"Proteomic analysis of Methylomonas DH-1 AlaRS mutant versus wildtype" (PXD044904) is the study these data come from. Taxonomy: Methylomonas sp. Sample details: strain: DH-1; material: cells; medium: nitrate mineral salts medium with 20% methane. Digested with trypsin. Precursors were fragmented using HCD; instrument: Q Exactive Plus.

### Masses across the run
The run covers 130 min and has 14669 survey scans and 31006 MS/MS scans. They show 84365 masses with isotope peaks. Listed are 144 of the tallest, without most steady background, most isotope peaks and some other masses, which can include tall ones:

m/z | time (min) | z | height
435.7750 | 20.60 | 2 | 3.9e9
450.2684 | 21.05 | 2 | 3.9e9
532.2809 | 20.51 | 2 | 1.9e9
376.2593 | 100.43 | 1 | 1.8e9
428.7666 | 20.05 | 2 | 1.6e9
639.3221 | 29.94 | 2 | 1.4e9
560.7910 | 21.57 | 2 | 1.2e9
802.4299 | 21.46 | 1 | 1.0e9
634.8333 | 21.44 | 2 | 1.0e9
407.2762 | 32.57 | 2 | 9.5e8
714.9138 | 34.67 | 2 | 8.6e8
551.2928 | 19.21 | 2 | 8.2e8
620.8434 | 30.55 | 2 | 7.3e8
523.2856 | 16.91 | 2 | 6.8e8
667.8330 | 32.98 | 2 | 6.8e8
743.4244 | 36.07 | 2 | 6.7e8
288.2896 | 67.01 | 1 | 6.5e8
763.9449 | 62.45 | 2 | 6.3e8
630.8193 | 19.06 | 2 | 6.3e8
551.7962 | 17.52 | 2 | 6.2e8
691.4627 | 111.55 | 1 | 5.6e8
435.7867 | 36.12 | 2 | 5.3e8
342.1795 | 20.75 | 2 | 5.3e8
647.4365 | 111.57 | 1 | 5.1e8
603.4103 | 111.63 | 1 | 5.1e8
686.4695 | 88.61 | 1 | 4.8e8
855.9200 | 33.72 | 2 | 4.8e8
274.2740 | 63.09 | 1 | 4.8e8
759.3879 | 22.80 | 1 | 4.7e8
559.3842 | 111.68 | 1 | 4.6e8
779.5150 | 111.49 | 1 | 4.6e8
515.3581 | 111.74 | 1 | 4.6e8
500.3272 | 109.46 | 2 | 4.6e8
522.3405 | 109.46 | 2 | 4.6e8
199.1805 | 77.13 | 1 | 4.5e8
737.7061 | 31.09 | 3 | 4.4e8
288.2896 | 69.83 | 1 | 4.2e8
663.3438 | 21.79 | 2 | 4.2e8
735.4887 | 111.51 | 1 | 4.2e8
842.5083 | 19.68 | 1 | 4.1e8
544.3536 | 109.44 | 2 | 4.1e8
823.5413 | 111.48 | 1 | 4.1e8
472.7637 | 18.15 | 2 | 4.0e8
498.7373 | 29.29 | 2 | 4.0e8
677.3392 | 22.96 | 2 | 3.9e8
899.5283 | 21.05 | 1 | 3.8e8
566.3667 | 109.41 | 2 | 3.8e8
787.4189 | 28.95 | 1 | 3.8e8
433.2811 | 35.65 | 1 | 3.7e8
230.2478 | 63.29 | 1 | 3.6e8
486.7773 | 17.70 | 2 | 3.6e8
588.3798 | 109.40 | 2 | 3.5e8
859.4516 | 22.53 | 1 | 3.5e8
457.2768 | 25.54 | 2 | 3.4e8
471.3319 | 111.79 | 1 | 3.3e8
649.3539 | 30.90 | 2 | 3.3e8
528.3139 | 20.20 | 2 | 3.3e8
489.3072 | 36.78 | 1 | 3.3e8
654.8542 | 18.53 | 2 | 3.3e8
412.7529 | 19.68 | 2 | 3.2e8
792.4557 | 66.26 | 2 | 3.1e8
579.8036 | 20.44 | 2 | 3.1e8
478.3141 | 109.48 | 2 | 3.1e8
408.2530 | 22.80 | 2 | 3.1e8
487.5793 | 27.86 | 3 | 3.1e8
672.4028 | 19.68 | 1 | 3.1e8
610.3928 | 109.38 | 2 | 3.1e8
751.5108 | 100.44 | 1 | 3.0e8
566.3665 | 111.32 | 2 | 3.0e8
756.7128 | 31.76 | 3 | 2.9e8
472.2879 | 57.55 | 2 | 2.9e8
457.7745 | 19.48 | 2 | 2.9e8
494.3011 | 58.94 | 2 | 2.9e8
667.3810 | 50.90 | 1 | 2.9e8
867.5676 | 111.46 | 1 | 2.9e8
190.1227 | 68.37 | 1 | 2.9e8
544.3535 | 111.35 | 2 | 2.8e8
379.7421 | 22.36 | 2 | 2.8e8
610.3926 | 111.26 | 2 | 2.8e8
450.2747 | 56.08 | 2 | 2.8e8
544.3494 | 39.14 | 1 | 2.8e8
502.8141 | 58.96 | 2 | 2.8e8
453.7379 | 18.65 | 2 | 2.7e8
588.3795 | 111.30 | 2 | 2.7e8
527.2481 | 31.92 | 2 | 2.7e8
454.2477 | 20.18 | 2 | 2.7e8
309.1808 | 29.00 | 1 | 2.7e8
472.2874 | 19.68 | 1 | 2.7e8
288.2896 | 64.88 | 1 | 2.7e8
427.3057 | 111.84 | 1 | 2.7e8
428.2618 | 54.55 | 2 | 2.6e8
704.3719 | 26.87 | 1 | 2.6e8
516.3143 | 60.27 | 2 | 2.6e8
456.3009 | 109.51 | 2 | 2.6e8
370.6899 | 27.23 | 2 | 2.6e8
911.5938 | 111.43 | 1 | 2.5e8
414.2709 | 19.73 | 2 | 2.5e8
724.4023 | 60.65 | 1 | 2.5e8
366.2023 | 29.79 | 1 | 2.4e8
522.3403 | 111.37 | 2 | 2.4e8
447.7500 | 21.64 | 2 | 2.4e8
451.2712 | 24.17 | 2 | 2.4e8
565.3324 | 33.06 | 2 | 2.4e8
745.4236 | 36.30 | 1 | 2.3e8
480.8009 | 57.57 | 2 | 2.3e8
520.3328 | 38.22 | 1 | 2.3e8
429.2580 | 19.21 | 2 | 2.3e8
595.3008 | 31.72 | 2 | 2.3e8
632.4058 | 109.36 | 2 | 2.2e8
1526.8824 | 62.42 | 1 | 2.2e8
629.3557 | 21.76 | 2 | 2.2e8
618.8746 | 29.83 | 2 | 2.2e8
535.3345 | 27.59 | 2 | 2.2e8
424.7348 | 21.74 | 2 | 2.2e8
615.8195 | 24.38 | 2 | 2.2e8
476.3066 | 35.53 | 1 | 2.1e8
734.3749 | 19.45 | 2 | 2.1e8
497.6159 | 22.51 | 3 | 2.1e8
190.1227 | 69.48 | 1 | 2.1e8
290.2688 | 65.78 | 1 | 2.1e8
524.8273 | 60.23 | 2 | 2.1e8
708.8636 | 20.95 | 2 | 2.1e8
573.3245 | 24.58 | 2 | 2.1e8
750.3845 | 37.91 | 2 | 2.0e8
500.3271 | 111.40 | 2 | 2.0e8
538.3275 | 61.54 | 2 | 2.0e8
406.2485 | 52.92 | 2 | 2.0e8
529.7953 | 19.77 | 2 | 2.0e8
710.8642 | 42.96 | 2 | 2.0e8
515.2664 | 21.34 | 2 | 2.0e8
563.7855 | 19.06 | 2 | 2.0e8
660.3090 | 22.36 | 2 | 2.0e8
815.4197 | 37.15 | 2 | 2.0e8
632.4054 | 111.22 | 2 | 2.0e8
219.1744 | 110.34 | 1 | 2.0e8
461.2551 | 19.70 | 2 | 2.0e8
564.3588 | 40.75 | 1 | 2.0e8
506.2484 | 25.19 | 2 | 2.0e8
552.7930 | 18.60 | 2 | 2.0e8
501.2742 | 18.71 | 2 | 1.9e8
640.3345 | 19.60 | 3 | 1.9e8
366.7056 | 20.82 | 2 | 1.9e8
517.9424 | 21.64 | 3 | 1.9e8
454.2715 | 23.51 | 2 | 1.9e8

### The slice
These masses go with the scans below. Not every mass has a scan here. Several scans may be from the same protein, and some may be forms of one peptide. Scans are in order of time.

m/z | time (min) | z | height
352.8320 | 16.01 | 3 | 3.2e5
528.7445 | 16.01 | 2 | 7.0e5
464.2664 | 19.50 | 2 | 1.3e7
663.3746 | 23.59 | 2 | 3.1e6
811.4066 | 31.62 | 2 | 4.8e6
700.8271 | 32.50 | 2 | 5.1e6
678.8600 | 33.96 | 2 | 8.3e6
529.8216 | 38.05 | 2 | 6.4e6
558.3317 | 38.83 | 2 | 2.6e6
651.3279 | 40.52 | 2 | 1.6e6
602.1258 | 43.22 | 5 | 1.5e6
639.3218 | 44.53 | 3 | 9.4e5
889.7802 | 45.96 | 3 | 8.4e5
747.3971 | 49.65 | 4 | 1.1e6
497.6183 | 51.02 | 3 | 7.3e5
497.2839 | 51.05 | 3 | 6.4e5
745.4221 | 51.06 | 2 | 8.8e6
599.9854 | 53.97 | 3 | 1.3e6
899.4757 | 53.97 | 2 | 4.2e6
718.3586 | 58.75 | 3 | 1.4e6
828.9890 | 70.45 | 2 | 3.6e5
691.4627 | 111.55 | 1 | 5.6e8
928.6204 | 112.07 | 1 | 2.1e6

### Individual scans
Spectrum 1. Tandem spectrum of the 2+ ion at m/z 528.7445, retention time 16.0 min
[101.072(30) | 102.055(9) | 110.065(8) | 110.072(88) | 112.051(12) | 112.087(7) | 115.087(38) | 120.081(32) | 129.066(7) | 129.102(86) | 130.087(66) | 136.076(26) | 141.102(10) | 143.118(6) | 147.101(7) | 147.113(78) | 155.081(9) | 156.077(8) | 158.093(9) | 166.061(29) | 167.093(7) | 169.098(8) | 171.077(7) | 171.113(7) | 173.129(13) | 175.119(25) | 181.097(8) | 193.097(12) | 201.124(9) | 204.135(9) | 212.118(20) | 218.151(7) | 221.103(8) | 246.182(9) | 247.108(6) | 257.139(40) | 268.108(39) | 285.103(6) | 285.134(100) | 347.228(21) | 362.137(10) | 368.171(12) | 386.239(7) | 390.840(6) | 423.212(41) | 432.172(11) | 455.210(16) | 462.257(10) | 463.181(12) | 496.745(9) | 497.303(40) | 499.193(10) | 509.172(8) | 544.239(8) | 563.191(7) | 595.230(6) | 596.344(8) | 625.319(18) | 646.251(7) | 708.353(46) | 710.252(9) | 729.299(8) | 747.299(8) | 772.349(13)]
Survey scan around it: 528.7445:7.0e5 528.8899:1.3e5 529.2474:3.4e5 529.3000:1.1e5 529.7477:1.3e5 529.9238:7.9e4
Matched peaks: [(110.07, "imm H"), (120.08, "imm F"), (129.10, "y1-H2O+"), (130.09, "y1-NH3+"), (136.08, "imm Y"), (147.11, "y1+"), (173.13, "internal TV-CO"), (201.12, "internal TV"), (246.18, "y2+"), (257.14, "a2+"), (285.10, "internal HM[+15.9949]"), (285.13, "b2+"), (347.23, "y3+"), (368.17, "b3-CH4SO+"), (423.21, "y7-CH4SO++"), (432.17, "b3+"), (455.21, "y7++"), (462.26, "y4+"), (496.75, "precursor-CH4SO++"), (563.19, "internal HM[+15.9949]YD"), (595.23, "b4+"), (625.32, "y5+"), (708.35, "y6-CH4SO+"), (710.25, "b5+"), (772.35, "y6+")]
Matches:
  FHM[+15.9949]YDTVK	high, 99%

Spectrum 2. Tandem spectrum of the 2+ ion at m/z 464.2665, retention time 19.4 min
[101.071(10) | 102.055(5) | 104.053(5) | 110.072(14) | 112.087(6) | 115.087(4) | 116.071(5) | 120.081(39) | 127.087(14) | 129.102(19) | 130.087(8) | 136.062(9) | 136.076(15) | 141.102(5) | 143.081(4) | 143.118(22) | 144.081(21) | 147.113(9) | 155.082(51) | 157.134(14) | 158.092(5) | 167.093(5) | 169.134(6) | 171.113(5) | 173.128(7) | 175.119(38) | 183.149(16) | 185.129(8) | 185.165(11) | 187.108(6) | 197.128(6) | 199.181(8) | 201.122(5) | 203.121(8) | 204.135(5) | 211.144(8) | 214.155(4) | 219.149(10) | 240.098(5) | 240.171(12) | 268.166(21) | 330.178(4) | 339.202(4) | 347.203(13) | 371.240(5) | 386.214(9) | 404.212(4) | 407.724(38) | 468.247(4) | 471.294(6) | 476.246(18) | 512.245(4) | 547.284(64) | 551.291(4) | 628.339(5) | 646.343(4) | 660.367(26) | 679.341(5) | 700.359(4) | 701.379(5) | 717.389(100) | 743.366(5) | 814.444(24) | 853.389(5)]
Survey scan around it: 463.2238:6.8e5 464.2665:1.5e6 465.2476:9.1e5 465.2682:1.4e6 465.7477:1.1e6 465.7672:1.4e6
Matched peaks: [(102.06, "imm E"), (112.09, "imm R-NH3"), (127.09, "internal PG-CO"), (143.12, "internal GI-CO"), (155.08, "internal PG"), (157.13, "internal IA-CO"), (158.09, "y1-NH3+"), (171.11, "internal GI"), (175.12, "y1+"), (183.15, "a2+"), (185.13, "internal IA"), (211.14, "b2+"), (240.17, "a3+"), (268.17, "b3+"), (330.18, "y3-NH3+"), (339.20, "internal PGIA"), (347.20, "y3+"), (407.72, "y8++"), (468.25, "internal PGIAE"), (476.25, "y4+"), (547.28, "y5+"), (660.37, "y6+"), (700.36, "y7-NH3+"), (717.39, "y7+"), (814.44, "y8+")]
Matches:
  LPGIAETAR	high, 99%

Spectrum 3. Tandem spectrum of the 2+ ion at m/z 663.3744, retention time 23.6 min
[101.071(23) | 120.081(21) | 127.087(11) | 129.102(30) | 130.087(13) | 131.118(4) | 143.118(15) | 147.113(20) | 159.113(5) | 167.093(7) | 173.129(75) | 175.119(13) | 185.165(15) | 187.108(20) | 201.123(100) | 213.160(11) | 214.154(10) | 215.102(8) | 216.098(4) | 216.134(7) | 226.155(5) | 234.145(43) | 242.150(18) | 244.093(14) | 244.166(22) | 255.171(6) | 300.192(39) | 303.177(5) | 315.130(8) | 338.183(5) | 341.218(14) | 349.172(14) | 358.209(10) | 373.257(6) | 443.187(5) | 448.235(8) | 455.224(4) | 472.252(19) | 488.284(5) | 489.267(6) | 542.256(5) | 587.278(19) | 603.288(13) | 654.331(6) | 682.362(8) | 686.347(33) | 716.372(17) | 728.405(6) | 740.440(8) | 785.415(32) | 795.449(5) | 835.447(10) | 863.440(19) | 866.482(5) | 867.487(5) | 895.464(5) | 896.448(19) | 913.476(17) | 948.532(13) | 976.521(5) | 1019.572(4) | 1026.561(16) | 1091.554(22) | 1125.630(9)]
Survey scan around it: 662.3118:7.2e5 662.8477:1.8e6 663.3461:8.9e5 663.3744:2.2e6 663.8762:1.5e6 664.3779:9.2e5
Matched peaks: [(101.07, "imm Q"), (129.10, "y1-H2O+"), (130.09, "y1-NH3+"), (147.11, "y1+"), (173.13, "a2+"), (185.17, "internal VL-CO"), (187.11, "internal VD-CO"), (201.12, "b2+"), (213.16, "internal VL"), (214.15, "internal LQ-CO"), (215.10, "internal VD"), (226.16, "y2-H2O+"), (242.15, "internal LQ"), (244.17, "y2+"), (300.19, "b3+"), (341.22, "internal VLQ"), (358.21, "y3+"), (443.19, "internal VDNN"), (448.24, "y8-H2O++"), (455.22, "y4-NH3+"), (472.25, "y4+"), (587.28, "y5+"), (686.35, "y6+"), (785.42, "y7+"), (895.46, "y8-H2O+"), (896.45, "y8-NH3+"), (913.48, "y8+"), (1026.56, "y9+"), (1125.63, "y10+")]
Matches:
  TVVLQVVDNNPK	high, 99%

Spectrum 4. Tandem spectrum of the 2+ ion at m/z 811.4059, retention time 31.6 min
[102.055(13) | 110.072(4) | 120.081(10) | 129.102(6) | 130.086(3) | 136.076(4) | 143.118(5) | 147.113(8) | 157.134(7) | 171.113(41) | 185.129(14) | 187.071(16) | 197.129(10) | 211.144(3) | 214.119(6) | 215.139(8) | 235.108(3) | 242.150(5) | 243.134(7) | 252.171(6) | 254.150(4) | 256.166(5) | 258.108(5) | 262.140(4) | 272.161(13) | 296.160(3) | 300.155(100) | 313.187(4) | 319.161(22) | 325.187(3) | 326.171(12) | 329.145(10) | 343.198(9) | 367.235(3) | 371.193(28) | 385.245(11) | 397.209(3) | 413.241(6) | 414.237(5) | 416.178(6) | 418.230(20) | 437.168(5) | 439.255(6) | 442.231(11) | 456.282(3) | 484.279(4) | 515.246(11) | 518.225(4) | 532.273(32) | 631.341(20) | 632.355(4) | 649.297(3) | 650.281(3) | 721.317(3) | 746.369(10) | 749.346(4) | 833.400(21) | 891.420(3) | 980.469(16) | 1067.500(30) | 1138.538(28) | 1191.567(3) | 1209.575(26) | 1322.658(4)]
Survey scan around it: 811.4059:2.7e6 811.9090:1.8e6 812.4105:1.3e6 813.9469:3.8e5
Matched peaks: [(102.06, "imm E"), (120.08, "imm F"), (129.10, "y1-H2O+"), (130.09, "y1-NH3+"), (143.12, "a2+"), (147.11, "y1+"), (157.13, "internal IA-CO"), (171.11, "b2+"), (185.13, "internal IA"), (187.07, "internal GE"), (214.12, "internal VN"), (215.14, "internal EI-CO"), (235.11, "internal SF"), (243.13, "internal EI"), (256.17, "internal IAA"), (262.14, "y2+"), (272.16, "a3+"), (300.16, "b3+"), (313.19, "internal VNV"), (319.16, "y3+"), (329.15, "internal DVN"), (343.20, "internal IAAS"), (371.19, "internal GEIA"), (385.25, "a4+"), (413.24, "b4+"), (416.18, "internal SDVN"), (418.23, "y4+"), (437.17, "internal SFSD"), (456.28, "a5+"), (484.28, "b5+"), (515.25, "y5-NH3+"), (532.27, "y5+"), (631.34, "y6+"), (746.37, "y7+"), (833.40, "y8+"), (980.47, "y9+"), (1067.50, "y10+"), (1138.54, "y11+"), (1191.57, "y12-H2O+"), (1209.58, "y12+"), (1322.66, "y13+")]
Matches:
  IGEIAASFSDVNVGDK	high, 99%

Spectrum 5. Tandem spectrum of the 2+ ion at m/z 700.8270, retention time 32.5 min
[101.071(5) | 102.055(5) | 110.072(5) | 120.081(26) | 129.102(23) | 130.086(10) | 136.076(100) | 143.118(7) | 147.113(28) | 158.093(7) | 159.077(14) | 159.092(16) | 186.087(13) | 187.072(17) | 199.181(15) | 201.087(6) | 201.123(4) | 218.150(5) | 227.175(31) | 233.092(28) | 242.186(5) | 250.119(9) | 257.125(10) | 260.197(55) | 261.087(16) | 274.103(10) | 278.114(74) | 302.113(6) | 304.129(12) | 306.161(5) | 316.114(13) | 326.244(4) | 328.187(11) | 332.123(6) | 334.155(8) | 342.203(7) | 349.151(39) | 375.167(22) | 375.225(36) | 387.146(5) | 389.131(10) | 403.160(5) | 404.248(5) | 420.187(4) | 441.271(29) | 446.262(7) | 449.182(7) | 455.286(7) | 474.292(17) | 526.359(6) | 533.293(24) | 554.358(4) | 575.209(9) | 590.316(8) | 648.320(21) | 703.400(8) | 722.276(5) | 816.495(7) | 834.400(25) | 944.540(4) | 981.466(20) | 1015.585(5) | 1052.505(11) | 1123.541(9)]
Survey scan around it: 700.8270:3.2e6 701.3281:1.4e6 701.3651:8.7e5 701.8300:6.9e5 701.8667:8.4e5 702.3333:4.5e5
Matched peaks: [(120.08, "imm F"), (129.10, "y1-H2O+"), (130.09, "y1-NH3+"), (136.08, "imm Y"), (147.11, "y1+"), (158.09, "internal NA-CO"), (159.08, "internal SA"), (159.09, "imm W"), (186.09, "internal NA"), (187.07, "internal AD"), (242.19, "y2-H2O+"), (250.12, "a2+"), (257.13, "internal NAA"), (260.20, "y2+"), (261.09, "b2-NH3+"), (274.10, "internal DSA"), (278.11, "b2+"), (302.11, "internal WD"), (306.16, "internal FW-CO"), (332.12, "b3-NH3+"), (334.16, "internal FW"), (349.15, "b3+"), (375.23, "y3+"), (389.13, "internal DSAD"), (403.16, "b4-NH3+"), (420.19, "b4+"), (446.26, "y4+"), (449.18, "internal FWD"), (533.29, "y5+"), (648.32, "y6+"), (834.40, "y7+"), (981.47, "y8+"), (1052.51, "y9+"), (1123.54, "y10+")]
Matches:
  YNAAFWDSADLK	high, 99%

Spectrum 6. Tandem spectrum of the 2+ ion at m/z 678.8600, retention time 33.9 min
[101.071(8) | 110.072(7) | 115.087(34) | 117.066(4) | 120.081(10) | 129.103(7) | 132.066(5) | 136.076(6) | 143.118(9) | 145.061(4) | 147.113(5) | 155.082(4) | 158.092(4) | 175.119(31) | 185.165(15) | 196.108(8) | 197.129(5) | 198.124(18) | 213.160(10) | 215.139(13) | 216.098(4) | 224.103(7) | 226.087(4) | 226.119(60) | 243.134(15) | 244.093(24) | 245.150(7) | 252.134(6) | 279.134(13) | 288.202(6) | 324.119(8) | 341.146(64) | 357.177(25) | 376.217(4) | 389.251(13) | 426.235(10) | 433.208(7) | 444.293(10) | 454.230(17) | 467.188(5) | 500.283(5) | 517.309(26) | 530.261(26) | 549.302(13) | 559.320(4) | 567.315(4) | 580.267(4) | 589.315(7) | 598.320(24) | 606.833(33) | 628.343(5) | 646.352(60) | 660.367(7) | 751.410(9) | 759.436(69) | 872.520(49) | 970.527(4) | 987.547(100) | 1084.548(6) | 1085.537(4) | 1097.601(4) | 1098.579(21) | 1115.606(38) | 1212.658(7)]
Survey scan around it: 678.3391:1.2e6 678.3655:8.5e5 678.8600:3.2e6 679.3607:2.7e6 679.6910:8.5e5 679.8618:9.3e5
Matched peaks: [(101.07, "imm Q"), (117.07, "a2+"), (145.06, "b2+"), (158.09, "y1-NH3+"), (175.12, "y1+"), (197.13, "internal TL-H2O"), (198.12, "internal PQ-CO"), (215.14, "internal TL"), (216.10, "internal QD-CO"), (224.10, "b3-H2O+"), (226.12, "internal PQ"), (243.13, "internal LE"), (244.09, "internal QD"), (288.20, "y2+"), (341.15, "internal PQD"), (357.18, "internal QDL"), (389.25, "y3+"), (454.23, "internal PQDL"), (467.19, "b5-H2O+"), (500.28, "y4-NH3+"), (517.31, "y4+"), (549.30, "y9-H2O++"), (567.32, "internal PQDLL"), (580.27, "b6-H2O+"), (598.32, "y10-NH3++"), (606.83, "y10++"), (628.34, "y5-H2O+"), (646.35, "y5+"), (759.44, "y6+"), (872.52, "y7+"), (970.53, "y8-NH3+"), (987.55, "y8+"), (1097.60, "y9-H2O+"), (1098.58, "y9-NH3+"), (1115.61, "y9+"), (1212.66, "y10+")]
Matches:
  GSPQDLLEQTLR	high, 99%

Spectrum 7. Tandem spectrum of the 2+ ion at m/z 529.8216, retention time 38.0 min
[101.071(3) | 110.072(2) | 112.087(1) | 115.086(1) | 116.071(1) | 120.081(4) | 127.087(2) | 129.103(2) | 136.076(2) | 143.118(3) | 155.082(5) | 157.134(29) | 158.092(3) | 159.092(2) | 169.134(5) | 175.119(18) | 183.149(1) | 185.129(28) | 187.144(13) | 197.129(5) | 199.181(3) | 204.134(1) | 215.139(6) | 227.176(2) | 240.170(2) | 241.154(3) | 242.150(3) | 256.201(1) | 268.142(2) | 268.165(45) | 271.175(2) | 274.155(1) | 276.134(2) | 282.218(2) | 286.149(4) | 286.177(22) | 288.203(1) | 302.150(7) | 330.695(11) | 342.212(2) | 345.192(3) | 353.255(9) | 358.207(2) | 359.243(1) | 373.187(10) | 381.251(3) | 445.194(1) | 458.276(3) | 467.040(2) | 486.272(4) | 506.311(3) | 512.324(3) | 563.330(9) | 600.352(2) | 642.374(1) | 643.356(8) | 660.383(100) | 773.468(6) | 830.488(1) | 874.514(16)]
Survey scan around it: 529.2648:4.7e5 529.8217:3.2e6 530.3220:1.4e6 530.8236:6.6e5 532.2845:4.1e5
Matched peaks: [(112.09, "imm R-NH3"), (120.08, "imm F"), (127.09, "internal PG-CO"), (155.08, "internal PG"), (157.13, "a2+"), (158.09, "y1-NH3+"), (175.12, "y1+"), (185.13, "b2+"), (187.14, "internal LT-CO"), (197.13, "internal LT-H2O"), (215.14, "internal LT"), (268.17, "b3-H2O+"), (271.18, "y2-NH3+"), (276.13, "internal GFA"), (286.18, "b3+"), (288.20, "y2+"), (302.15, "internal PGF"), (330.70, "y6++"), (342.21, "y3-NH3+"), (359.24, "y3+"), (373.19, "internal PGFA"), (381.25, "b4-H2O+"), (486.27, "internal PGFAL"), (506.31, "y4+"), (563.33, "y5+"), (643.36, "y6-NH3+"), (660.38, "y6+"), (773.47, "y7+"), (874.51, "y8+")]
Matches:
  ALTIPGFALR	high, 99%

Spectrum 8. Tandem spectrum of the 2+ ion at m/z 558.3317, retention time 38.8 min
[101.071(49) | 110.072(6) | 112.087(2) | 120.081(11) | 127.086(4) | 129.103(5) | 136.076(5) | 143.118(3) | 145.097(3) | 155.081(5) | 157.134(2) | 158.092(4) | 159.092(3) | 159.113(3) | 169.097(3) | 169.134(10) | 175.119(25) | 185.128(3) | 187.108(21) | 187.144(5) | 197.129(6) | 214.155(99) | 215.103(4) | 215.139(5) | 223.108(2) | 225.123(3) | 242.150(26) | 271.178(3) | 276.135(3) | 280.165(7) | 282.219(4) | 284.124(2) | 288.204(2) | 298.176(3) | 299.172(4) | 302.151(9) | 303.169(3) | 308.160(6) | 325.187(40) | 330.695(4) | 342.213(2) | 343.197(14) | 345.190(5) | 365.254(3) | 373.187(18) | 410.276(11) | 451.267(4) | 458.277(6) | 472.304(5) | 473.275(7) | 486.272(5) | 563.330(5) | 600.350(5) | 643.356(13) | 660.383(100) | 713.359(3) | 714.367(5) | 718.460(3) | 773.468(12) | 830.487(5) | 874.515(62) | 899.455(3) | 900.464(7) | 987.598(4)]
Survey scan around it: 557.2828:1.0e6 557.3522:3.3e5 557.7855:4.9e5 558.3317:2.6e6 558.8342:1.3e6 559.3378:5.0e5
Compared with scan 7, this peptide measures about 57.02 Da heavier. Recurring here: scan 7's y1+, y2+, y5+, y6+, y6++, y7+ and y8+. Moved by the same mass: scan 7's b2+ to 242.15, b3+ to 343.20.
Matched peaks: [(101.07, "a1+"), (112.09, "imm R-NH3"), (120.08, "imm F"), (127.09, "internal PG-CO"), (155.08, "internal PG"), (157.13, "internal AL-CO"), (158.09, "y1-NH3+"), (175.12, "y1+"), (185.13, "internal AL"), (187.14, "internal LT-CO"), (197.13, "internal LT-H2O"), (214.16, "a2+"), (215.14, "internal LT"), (242.15, "b2+"), (271.18, "y2-NH3+"), (276.14, "internal GFA"), (288.20, "y2+"), (302.15, "internal PGF"), (325.19, "b3-H2O+"), (330.70, "y6++"), (342.21, "y3-NH3+"), (343.20, "b3+"), (373.19, "internal PGFA"), (486.27, "internal PGFAL"), (563.33, "y5+"), (643.36, "y6-NH3+"), (660.38, "y6+"), (773.47, "y7+"), (874.52, "y8+"), (987.60, "y9+")]
Matches:
  [+57.0215]-ALTIPGFALR	fairly high, 85%

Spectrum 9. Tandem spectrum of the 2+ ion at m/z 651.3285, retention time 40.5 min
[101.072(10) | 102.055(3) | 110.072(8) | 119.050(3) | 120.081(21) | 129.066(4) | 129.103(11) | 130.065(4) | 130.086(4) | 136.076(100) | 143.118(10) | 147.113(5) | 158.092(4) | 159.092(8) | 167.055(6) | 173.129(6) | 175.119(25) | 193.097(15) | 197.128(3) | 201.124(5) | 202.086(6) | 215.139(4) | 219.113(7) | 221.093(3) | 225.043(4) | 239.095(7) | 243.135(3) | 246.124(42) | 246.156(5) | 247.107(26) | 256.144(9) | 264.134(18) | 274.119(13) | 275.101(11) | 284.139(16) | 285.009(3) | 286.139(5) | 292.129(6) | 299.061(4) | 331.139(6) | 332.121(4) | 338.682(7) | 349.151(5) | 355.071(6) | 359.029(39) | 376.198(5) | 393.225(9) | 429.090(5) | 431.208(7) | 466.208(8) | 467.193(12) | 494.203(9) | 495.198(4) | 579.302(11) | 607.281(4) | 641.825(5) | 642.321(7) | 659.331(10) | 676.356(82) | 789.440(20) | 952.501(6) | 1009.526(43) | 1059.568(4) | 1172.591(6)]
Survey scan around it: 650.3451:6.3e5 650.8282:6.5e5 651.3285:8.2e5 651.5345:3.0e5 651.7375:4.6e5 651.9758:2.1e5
Matched peaks: [(101.07, "a1+"), (120.08, "imm F"), (136.08, "imm Y"), (158.09, "y1-NH3+"), (159.09, "imm W"), (175.12, "y1+"), (193.10, "internal YG-CO"), (219.11, "internal FA"), (221.09, "internal YG"), (246.16, "y2+"), (256.14, "internal PW-CO"), (264.13, "a2+"), (274.12, "b2-H2O+"), (275.10, "b2-NH3+"), (284.14, "internal PW"), (292.13, "b2+"), (331.14, "b3-H2O+"), (332.12, "b3-NH3+"), (338.68, "y5++"), (349.15, "b3+"), (376.20, "y3-NH3+"), (393.23, "y3+"), (431.21, "internal PWF"), (494.20, "b4-H2O+"), (579.30, "y4+"), (607.28, "b5-H2O+"), (641.83, "precursor-H2O++"), (642.32, "precursor-H2O++ M+1"), (659.33, "y5-NH3+"), (676.36, "y5+"), (789.44, "y6+"), (952.50, "y7+"), (1009.53, "y8+"), (1172.59, "y9+")]
Matches:
  QYGYLPWFAR as its M+1 isotope	high, 99%

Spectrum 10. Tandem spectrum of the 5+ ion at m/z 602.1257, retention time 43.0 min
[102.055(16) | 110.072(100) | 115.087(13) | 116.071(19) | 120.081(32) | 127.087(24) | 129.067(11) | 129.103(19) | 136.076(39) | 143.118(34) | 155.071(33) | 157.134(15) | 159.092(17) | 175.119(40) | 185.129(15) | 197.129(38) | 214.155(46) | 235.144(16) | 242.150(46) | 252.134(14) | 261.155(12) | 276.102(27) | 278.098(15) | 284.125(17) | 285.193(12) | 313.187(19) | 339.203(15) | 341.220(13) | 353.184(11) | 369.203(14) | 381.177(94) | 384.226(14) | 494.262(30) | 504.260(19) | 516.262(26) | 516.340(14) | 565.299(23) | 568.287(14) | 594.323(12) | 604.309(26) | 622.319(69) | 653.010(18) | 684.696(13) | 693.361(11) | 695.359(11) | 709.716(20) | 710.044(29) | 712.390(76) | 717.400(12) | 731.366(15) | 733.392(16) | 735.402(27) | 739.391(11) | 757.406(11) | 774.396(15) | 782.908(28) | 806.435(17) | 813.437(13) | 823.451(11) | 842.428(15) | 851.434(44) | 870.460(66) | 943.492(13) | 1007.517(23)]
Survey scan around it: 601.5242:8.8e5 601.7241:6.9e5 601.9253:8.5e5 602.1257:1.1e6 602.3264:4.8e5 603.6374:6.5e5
Matched peaks: [(102.06, "imm E"), (110.07, "imm H"), (120.08, "imm F"), (129.07, "internal AG"), (157.13, "internal LA-CO"), (175.12, "y1+"), (185.13, "internal LA"), (197.13, "internal PV"), (214.16, "a2+"), (242.15, "b2+"), (252.13, "internal PPG"), (284.13, "internal PGE"), (313.19, "internal LAAG"), (339.20, "b3+"), (369.20, "y3+"), (381.18, "internal PPGE"), (494.26, "internal PPGEL"), (504.26, "y9++"), (516.26, "y4+"), (565.30, "internal PPGELA"), (594.32, "a6+"), (604.31, "b6-H2O+"), (622.32, "b6+"), (653.01, "y19+++"), (695.36, "y6-NH3+"), (709.72, "y21+++"), (710.04, "y21+++ M+1"), (712.39, "y6+"), (717.40, "b7-H2O+"), (733.39, "y22+++"), (735.40, "b7+"), (739.39, "y14++"), (774.40, "y15-NH3++"), (782.91, "y15++"), (806.44, "b8+"), (813.44, "y7+"), (842.43, "y16-H2O++"), (851.43, "y16++"), (870.46, "y8+"), (943.49, "y18++"), (1007.52, "y9+")]
Matches:
  QLPPGELAAGLAALHSALNATHGTPVFGHR as its M+3 isotope	high, 99%

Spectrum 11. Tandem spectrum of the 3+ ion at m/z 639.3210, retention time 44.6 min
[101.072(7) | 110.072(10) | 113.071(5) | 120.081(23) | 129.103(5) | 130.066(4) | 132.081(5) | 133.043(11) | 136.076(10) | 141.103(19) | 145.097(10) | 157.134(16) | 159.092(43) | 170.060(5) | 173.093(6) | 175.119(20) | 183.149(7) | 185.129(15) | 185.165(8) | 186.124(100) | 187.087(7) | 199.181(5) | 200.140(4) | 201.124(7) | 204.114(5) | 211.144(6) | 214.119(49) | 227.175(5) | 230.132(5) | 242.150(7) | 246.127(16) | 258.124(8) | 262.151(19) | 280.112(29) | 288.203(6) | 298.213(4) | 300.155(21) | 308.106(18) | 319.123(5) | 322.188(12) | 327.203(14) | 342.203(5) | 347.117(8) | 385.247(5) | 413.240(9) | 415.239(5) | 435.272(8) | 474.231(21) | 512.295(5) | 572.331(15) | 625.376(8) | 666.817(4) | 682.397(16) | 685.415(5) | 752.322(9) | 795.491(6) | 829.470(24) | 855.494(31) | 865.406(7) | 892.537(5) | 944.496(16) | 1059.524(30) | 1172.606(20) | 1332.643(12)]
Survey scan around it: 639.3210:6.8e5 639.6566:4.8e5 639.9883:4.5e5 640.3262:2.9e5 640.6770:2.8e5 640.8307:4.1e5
Matched peaks: [(110.07, "imm H"), (120.08, "imm F"), (133.04, "imm C(cam)"), (157.13, "internal LA-CO"), (159.09, "imm W"), (175.12, "y1+"), (185.13, "internal LA"), (186.12, "a2+"), (201.12, "internal SI"), (214.12, "b2+"), (258.12, "internal AW"), (319.12, "internal WC[+57.0215]-CO"), (322.19, "y2+"), (327.20, "b3+"), (347.12, "internal WC[+57.0215]"), (415.24, "y7++"), (435.27, "y3+"), (572.33, "y4+"), (666.82, "y11++"), (685.42, "y5+"), (829.47, "y7+"), (944.50, "y8+"), (1059.52, "y9+"), (1172.61, "y10+"), (1332.64, "y11+")]
Matches:
  [+57.0215]-GVLAWC[+57.0215]LDDGSIHLFR	medium, 70%

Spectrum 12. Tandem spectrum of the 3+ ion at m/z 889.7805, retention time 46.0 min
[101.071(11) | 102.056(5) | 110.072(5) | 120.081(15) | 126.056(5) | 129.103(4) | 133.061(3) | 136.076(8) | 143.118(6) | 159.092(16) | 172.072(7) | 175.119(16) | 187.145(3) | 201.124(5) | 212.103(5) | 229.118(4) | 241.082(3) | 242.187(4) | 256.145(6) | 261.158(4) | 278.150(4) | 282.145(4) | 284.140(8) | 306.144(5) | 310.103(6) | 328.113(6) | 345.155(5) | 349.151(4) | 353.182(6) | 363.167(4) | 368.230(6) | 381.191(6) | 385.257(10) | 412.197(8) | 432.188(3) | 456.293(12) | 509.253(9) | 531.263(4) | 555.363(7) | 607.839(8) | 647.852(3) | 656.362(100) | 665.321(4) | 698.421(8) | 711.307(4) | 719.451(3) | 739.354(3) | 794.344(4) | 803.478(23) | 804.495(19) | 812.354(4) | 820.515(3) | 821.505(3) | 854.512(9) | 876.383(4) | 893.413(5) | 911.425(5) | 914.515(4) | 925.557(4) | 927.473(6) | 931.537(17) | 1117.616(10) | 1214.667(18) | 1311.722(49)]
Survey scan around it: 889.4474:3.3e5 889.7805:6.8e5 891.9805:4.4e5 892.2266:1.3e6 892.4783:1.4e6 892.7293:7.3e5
Matched peaks: [(101.07, "imm Q"), (102.06, "imm E"), (120.08, "imm F"), (136.08, "imm Y"), (159.09, "imm W"), (175.12, "y1+"), (201.12, "internal TV"), (229.12, "internal VE"), (256.15, "internal PW-CO"), (284.14, "internal PW"), (345.16, "b3-H2O+"), (349.15, "internal QYG"), (363.17, "b3+"), (368.23, "y3-NH3+"), (381.19, "internal PPW"), (385.26, "y3+"), (412.20, "internal PWQ"), (456.29, "y4+"), (509.25, "internal PPWQ"), (555.36, "y5+"), (607.84, "y10++"), (647.85, "y11-NH3++"), (656.36, "y11++"), (711.31, "b6+"), (794.34, "b7-H2O+"), (803.48, "y7+"), (812.35, "b7+"), (893.41, "b8-H2O+"), (911.43, "b8+"), (914.52, "y8-NH3+"), (931.54, "y8+"), (1117.62, "y9+"), (1214.67, "y10+"), (1311.72, "y11+")]
Matches:
  FSQYGQTVEESVPPWQFTVAPLR as its M+1 isotope	high, 99%

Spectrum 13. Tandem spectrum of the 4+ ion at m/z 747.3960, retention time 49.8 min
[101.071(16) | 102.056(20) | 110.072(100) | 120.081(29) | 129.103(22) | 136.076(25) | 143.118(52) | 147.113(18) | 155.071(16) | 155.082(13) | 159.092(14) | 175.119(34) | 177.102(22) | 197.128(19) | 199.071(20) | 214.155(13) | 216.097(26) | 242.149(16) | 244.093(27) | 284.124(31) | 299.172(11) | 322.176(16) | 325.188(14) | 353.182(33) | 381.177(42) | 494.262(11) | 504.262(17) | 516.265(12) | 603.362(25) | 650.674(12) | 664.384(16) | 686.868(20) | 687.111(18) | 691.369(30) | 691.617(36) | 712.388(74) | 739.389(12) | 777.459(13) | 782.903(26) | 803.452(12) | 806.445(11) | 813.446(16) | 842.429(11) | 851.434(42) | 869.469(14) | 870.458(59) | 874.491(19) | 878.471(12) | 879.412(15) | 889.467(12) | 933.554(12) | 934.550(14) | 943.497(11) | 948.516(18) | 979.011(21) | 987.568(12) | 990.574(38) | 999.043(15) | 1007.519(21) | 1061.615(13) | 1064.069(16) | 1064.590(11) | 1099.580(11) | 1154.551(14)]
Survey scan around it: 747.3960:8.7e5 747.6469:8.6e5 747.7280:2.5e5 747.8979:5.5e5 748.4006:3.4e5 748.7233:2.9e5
Matched peaks: [(101.07, "imm Q"), (102.06, "imm E"), (110.07, "imm H"), (120.08, "imm F"), (175.12, "y1+"), (197.13, "a2+"), (242.15, "internal AGL"), (284.12, "internal PGE"), (299.17, "internal ALN"), (322.18, "b3+"), (381.18, "internal PPGE"), (494.26, "internal PPGEL"), (504.26, "y9++"), (516.27, "y4+"), (691.37, "y28++++"), (691.62, "y28++++ M+1"), (712.39, "y6+"), (739.39, "y14++"), (782.90, "y15++"), (851.43, "y16++"), (870.46, "y8+"), (943.50, "y18++"), (979.01, "y19++"), (1007.52, "y9+"), (1064.07, "y21++"), (1099.58, "y22++")]
Matches:
  [-17.0265]-QLPPGELAAGLAALHSALNATHGTPVFGHR	fairly high, 90%

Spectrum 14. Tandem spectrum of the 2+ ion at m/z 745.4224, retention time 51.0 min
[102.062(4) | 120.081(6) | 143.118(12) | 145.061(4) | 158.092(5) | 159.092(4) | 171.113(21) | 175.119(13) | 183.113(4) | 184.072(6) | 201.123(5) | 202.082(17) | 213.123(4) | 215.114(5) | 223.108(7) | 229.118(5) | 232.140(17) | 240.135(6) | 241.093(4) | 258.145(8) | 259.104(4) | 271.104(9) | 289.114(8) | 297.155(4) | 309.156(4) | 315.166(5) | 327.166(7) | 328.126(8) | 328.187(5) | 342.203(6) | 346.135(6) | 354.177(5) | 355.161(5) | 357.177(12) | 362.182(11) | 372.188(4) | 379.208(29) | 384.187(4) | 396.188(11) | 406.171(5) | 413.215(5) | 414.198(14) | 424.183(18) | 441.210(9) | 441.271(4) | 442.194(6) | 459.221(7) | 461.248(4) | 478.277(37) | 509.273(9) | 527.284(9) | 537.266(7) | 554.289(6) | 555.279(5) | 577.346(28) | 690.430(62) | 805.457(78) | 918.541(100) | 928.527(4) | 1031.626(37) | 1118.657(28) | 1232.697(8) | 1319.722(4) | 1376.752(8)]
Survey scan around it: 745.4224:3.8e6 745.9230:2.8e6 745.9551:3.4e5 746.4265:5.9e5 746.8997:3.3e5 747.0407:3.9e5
Matched peaks: [(120.08, "imm F"), (143.12, "a2+"), (145.06, "internal GS"), (158.09, "y1-NH3+"), (171.11, "b2+"), (175.12, "y1+"), (183.11, "internal SL-H2O"), (184.07, "internal SN-H2O"), (201.12, "internal SL"), (202.08, "internal SN"), (215.11, "y2-NH3+"), (229.12, "internal LD"), (232.14, "y2+"), (240.14, "b3-H2O+"), (241.09, "internal GSN-H2O"), (258.15, "b3+"), (259.10, "internal GSN"), (271.10, "internal SNS-H2O"), (289.11, "internal SNS"), (297.16, "internal NSL-H2O"), (315.17, "internal NSL"), (328.19, "internal DLV"), (342.20, "internal LLD"), (346.14, "internal GSNS"), (354.18, "b4-H2O+"), (355.16, "b4-NH3+"), (362.18, "y3-NH3+"), (372.19, "b4+"), (379.21, "y3+"), (441.21, "b5-H2O+"), (441.27, "internal LDLV"), (442.19, "b5-NH3+"), (459.22, "b5+"), (461.25, "y4-NH3+"), (478.28, "y4+"), (554.29, "b6-H2O+"), (555.28, "b6-NH3+"), (577.35, "y5+"), (690.43, "y6+"), (805.46, "y7+"), (918.54, "y8+"), (1031.63, "y9+"), (1118.66, "y10+"), (1232.70, "y11+"), (1319.72, "y12+"), (1376.75, "y13+")]
Matches:
  LGSNSLLDLVVFGR	high, 99%

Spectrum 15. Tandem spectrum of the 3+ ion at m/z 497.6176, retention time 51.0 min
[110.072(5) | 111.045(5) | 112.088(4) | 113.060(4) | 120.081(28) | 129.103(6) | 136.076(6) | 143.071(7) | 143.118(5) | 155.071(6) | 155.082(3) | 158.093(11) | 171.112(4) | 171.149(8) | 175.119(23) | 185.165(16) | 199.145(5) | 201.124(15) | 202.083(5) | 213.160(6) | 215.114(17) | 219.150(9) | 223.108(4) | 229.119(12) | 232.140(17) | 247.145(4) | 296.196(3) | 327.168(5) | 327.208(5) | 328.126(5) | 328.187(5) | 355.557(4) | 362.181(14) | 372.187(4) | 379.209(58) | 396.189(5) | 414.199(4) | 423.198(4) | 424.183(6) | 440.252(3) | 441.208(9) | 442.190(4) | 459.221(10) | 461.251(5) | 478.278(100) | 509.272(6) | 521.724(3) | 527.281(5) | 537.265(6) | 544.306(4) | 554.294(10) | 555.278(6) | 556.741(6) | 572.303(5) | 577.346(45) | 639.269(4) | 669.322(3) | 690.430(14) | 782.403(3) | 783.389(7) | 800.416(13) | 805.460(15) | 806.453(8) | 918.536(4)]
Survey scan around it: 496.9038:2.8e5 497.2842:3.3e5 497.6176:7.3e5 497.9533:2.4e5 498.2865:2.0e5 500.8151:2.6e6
Matched peaks: [(112.09, "imm R-NH3"), (120.08, "imm F"), (143.12, "a2+"), (158.09, "y1-NH3+"), (171.11, "b2+"), (171.15, "internal VV-CO"), (175.12, "y1+"), (185.17, "internal LV-CO"), (199.15, "internal VV"), (201.12, "internal SL"), (202.08, "internal SN"), (213.16, "internal LV"), (215.11, "y2-NH3+"), (219.15, "internal VF-CO"), (229.12, "internal LD"), (232.14, "y2+"), (247.15, "internal VF"), (328.19, "internal DLV"), (362.18, "y3-NH3+"), (372.19, "b4+"), (379.21, "y3+"), (441.21, "b5-H2O+"), (442.19, "b5-NH3+"), (459.22, "b5+"), (461.25, "y4-NH3+"), (478.28, "y4+"), (544.31, "a6+"), (554.29, "b6-H2O+"), (555.28, "b6-NH3+"), (572.30, "b6+"), (577.35, "y5+"), (690.43, "y6+"), (782.40, "b8-H2O+"), (783.39, "b8-NH3+"), (800.42, "b8+"), (805.46, "y7+"), (918.54, "y8+")]
Matches:
  LGSNSLLDLVVFGR as its M+1 isotope	high, 99%

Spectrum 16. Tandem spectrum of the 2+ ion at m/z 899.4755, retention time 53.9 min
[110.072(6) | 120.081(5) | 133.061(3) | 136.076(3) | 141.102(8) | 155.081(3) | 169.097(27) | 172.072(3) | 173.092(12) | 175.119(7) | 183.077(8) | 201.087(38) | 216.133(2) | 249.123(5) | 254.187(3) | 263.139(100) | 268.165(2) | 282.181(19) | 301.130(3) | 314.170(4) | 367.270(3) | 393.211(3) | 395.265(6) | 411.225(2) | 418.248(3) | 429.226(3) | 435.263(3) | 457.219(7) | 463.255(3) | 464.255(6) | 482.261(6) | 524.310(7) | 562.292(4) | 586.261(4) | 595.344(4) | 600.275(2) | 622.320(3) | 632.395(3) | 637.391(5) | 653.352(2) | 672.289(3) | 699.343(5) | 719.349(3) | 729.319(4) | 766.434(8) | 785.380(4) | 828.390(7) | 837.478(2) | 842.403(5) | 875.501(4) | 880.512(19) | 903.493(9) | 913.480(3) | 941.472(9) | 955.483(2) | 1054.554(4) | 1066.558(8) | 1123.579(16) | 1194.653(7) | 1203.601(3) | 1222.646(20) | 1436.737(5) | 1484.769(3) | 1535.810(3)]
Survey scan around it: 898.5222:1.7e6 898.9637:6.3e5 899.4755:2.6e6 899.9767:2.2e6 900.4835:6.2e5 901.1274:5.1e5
Matched peaks: [(110.07, "imm H"), (120.08, "imm F"), (136.08, "imm Y"), (141.10, "internal PA-CO"), (169.10, "internal PA"), (173.09, "a2+"), (183.08, "b2-H2O+"), (201.09, "b2+"), (263.14, "y2+"), (282.18, "internal AIP"), (301.13, "internal HY"), (314.17, "b3+"), (393.21, "b4-H2O+"), (395.27, "internal IPAI"), (411.23, "b4+"), (457.22, "internal HYGV"), (464.26, "b5-H2O+"), (482.26, "b5+"), (524.31, "internal PAIIE"), (595.34, "b6+"), (637.39, "internal PAIIEL"), (719.35, "y6+"), (837.48, "b8+"), (1203.60, "y10+"), (1436.74, "b13+"), (1484.77, "y13+"), (1535.81, "b14+")]
Matches:
  EAIPAIIELEHYGVPF	high, 99%

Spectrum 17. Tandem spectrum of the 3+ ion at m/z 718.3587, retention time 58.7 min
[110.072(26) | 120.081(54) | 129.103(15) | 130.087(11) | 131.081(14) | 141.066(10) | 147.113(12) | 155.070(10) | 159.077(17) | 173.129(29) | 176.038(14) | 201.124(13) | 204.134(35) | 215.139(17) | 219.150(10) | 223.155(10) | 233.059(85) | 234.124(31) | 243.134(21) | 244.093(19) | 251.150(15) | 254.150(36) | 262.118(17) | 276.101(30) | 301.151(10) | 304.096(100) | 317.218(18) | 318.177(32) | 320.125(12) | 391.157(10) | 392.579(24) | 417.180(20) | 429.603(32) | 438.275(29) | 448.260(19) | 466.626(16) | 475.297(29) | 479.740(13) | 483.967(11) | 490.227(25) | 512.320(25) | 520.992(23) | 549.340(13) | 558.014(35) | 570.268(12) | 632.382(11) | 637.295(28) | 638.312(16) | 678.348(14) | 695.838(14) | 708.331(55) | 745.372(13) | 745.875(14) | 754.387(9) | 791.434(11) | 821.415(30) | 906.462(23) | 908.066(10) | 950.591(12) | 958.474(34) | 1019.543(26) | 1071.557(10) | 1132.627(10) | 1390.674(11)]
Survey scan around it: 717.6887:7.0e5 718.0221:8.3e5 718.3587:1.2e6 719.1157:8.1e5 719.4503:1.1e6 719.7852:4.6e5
Matched peaks: [(110.07, "imm H"), (120.08, "imm F"), (129.10, "y1-H2O+"), (130.09, "y1-NH3+"), (131.08, "a2+"), (141.07, "b2-H2O+"), (147.11, "y1+"), (159.08, "b2+"), (204.13, "y2+"), (254.15, "b3-H2O+"), (301.15, "y3-NH3+"), (318.18, "y3+"), (320.13, "internal DGF"), (479.74, "y9++"), (490.23, "y5+"), (637.30, "y6+"), (695.84, "y13++"), (708.33, "y7+"), (745.37, "y14++"), (745.88, "y14++ M+1"), (821.42, "y8+"), (958.47, "y9+"), (1071.56, "y10+"), (1390.67, "y13+")]
Matches:
  ASLENFVDGFLHIAFGDNGK as its M+2 isotope	high, 99%

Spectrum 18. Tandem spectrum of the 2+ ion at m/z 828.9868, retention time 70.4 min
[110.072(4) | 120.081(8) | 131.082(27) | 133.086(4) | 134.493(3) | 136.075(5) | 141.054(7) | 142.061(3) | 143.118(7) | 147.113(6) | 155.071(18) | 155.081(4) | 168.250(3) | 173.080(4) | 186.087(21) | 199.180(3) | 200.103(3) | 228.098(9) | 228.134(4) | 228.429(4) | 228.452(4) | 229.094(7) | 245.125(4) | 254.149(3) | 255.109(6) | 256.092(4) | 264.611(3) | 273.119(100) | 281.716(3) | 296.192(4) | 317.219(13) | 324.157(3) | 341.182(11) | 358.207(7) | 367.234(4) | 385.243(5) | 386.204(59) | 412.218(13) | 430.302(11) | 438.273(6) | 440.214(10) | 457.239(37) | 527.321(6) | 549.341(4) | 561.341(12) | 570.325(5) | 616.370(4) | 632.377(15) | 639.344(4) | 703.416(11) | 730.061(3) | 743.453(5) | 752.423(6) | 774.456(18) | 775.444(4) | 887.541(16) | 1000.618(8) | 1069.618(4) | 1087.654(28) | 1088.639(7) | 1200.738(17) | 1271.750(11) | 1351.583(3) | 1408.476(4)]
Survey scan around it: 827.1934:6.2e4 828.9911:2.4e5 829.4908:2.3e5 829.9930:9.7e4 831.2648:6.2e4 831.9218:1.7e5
Matched peaks: [(131.08, "a1+"), (147.11, "y1+"), (228.13, "internal NL"), (245.13, "a2+"), (255.11, "b2-H2O+"), (256.09, "b2-NH3+"), (273.12, "b2+"), (317.22, "y3+"), (358.21, "a3+"), (385.24, "internal LALS"), (386.20, "b3+"), (430.30, "y4+"), (440.21, "b4-NH3+"), (457.24, "b4+"), (561.34, "y5+"), (570.33, "b5+"), (632.38, "y6+"), (639.34, "b6-H2O+"), (703.42, "y7+"), (752.42, "b7-H2O+"), (774.46, "y8+"), (887.54, "y9+"), (1000.62, "y10+"), (1087.65, "y11+"), (1200.74, "y12+")]
Matches:
  [+57.0215]-TNLALSLLAAAMLGLK	medium, 75%

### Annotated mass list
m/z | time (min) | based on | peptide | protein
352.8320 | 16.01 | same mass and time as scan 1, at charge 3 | FHM[+15.9949]YDTVK | Succinate dehydrogenase flavoprotein subunit (A0A177NLQ3)
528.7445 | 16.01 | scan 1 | FHM[+15.9949]YDTVK | Succinate dehydrogenase flavoprotein subunit (A0A177NLQ3)
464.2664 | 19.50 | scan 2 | LPGIAETAR | Succinate dehydrogenase flavoprotein subunit (A0A177NLQ3)
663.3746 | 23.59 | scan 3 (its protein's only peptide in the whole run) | TVVLQVVDNNPK | Uncharacterized protein (A0A177NGS9) (rests on one peptide)
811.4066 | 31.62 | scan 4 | IGEIAASFSDVNVGDK | Succinate dehydrogenase flavoprotein subunit (A0A177NLQ3)
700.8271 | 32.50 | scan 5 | YNAAFWDSADLK | Flagellar motor protein MotA (A0A177N0J4)
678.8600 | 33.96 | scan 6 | GSPQDLLEQTLR | Flagellar motor protein MotA (A0A177N0J4)
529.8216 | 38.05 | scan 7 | ALTIPGFALR | MxaA protein (A0AA91D7W4)
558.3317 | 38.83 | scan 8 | [+57.0215]-ALTIPGFALR | MxaA protein (A0AA91D7W4)
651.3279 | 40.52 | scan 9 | QYGYLPWFAR as its M+1 isotope | MxaA protein (A0AA91D7W4)
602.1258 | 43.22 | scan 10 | QLPPGELAAGLAALHSALNATHGTPVFGHR as its M+3 isotope | MxaA protein (A0AA91D7W4)
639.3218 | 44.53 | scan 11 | [+57.0215]-GVLAWC[+57.0215]LDDGSIHLFR (uncertain) | Succinate dehydrogenase flavoprotein subunit (A0A177NLQ3), if the peptide is right
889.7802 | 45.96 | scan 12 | FSQYGQTVEESVPPWQFTVAPLR as its M+1 isotope | MxaA protein (A0AA91D7W4)
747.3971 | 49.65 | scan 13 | [-17.0265]-QLPPGELAAGLAALHSALNATHGTPVFGHR | MxaA protein (A0AA91D7W4)
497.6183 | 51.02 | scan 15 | LGSNSLLDLVVFGR as its M+1 isotope | Succinate dehydrogenase flavoprotein subunit (A0A177NLQ3)
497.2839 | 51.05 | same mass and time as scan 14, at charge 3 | LGSNSLLDLVVFGR | Succinate dehydrogenase flavoprotein subunit (A0A177NLQ3)
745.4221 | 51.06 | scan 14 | LGSNSLLDLVVFGR | Succinate dehydrogenase flavoprotein subunit (A0A177NLQ3)
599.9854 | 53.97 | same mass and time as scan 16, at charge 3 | EAIPAIIELEHYGVPF | Succinate dehydrogenase flavoprotein subunit (A0A177NLQ3)
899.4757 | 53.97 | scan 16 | EAIPAIIELEHYGVPF | Succinate dehydrogenase flavoprotein subunit (A0A177NLQ3)
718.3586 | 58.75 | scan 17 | ASLENFVDGFLHIAFGDNGK as its M+2 isotope | Flagellar motor protein MotA (A0A177N0J4)
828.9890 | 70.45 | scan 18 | [+57.0215]-TNLALSLLAAAMLGLK (uncertain) | MxaA protein (A0AA91D7W4), if the peptide is right
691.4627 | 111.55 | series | probably a PEG-type polymer or detergent, one of a series 44.026 Da apart in neutral mass | -
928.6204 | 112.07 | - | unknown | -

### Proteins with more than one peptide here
- Scans 1, 2, 4, 14, 15 and 16: 5 peptides of Succinate dehydrogenase flavoprotein subunit (A1507_10285, A0A177NLQ3, Methylomonas koyamae). These scans cover residues 71-78, 95-110, 329-337, 402-415 and 489-504 of its 594 residues. Scan 11 may belong here too.
- Scans 5, 6 and 17: 3 peptides of Flagellar motor protein MotA (A1356_21805, A0A177N0J4, Methylomonas koyamae). These scans cover residues 46-57, 98-109 and 200-219 of its 222 residues.
- Scans 7, 8, 9, 10, 12 and 13: 4 peptides of MxaA protein (A1356_03185, A0AA91D7W4, Methylomonas koyamae). These scans cover residues 102-134, 182-191 and 204-233 of its 292 residues. Scan 18 may belong here too.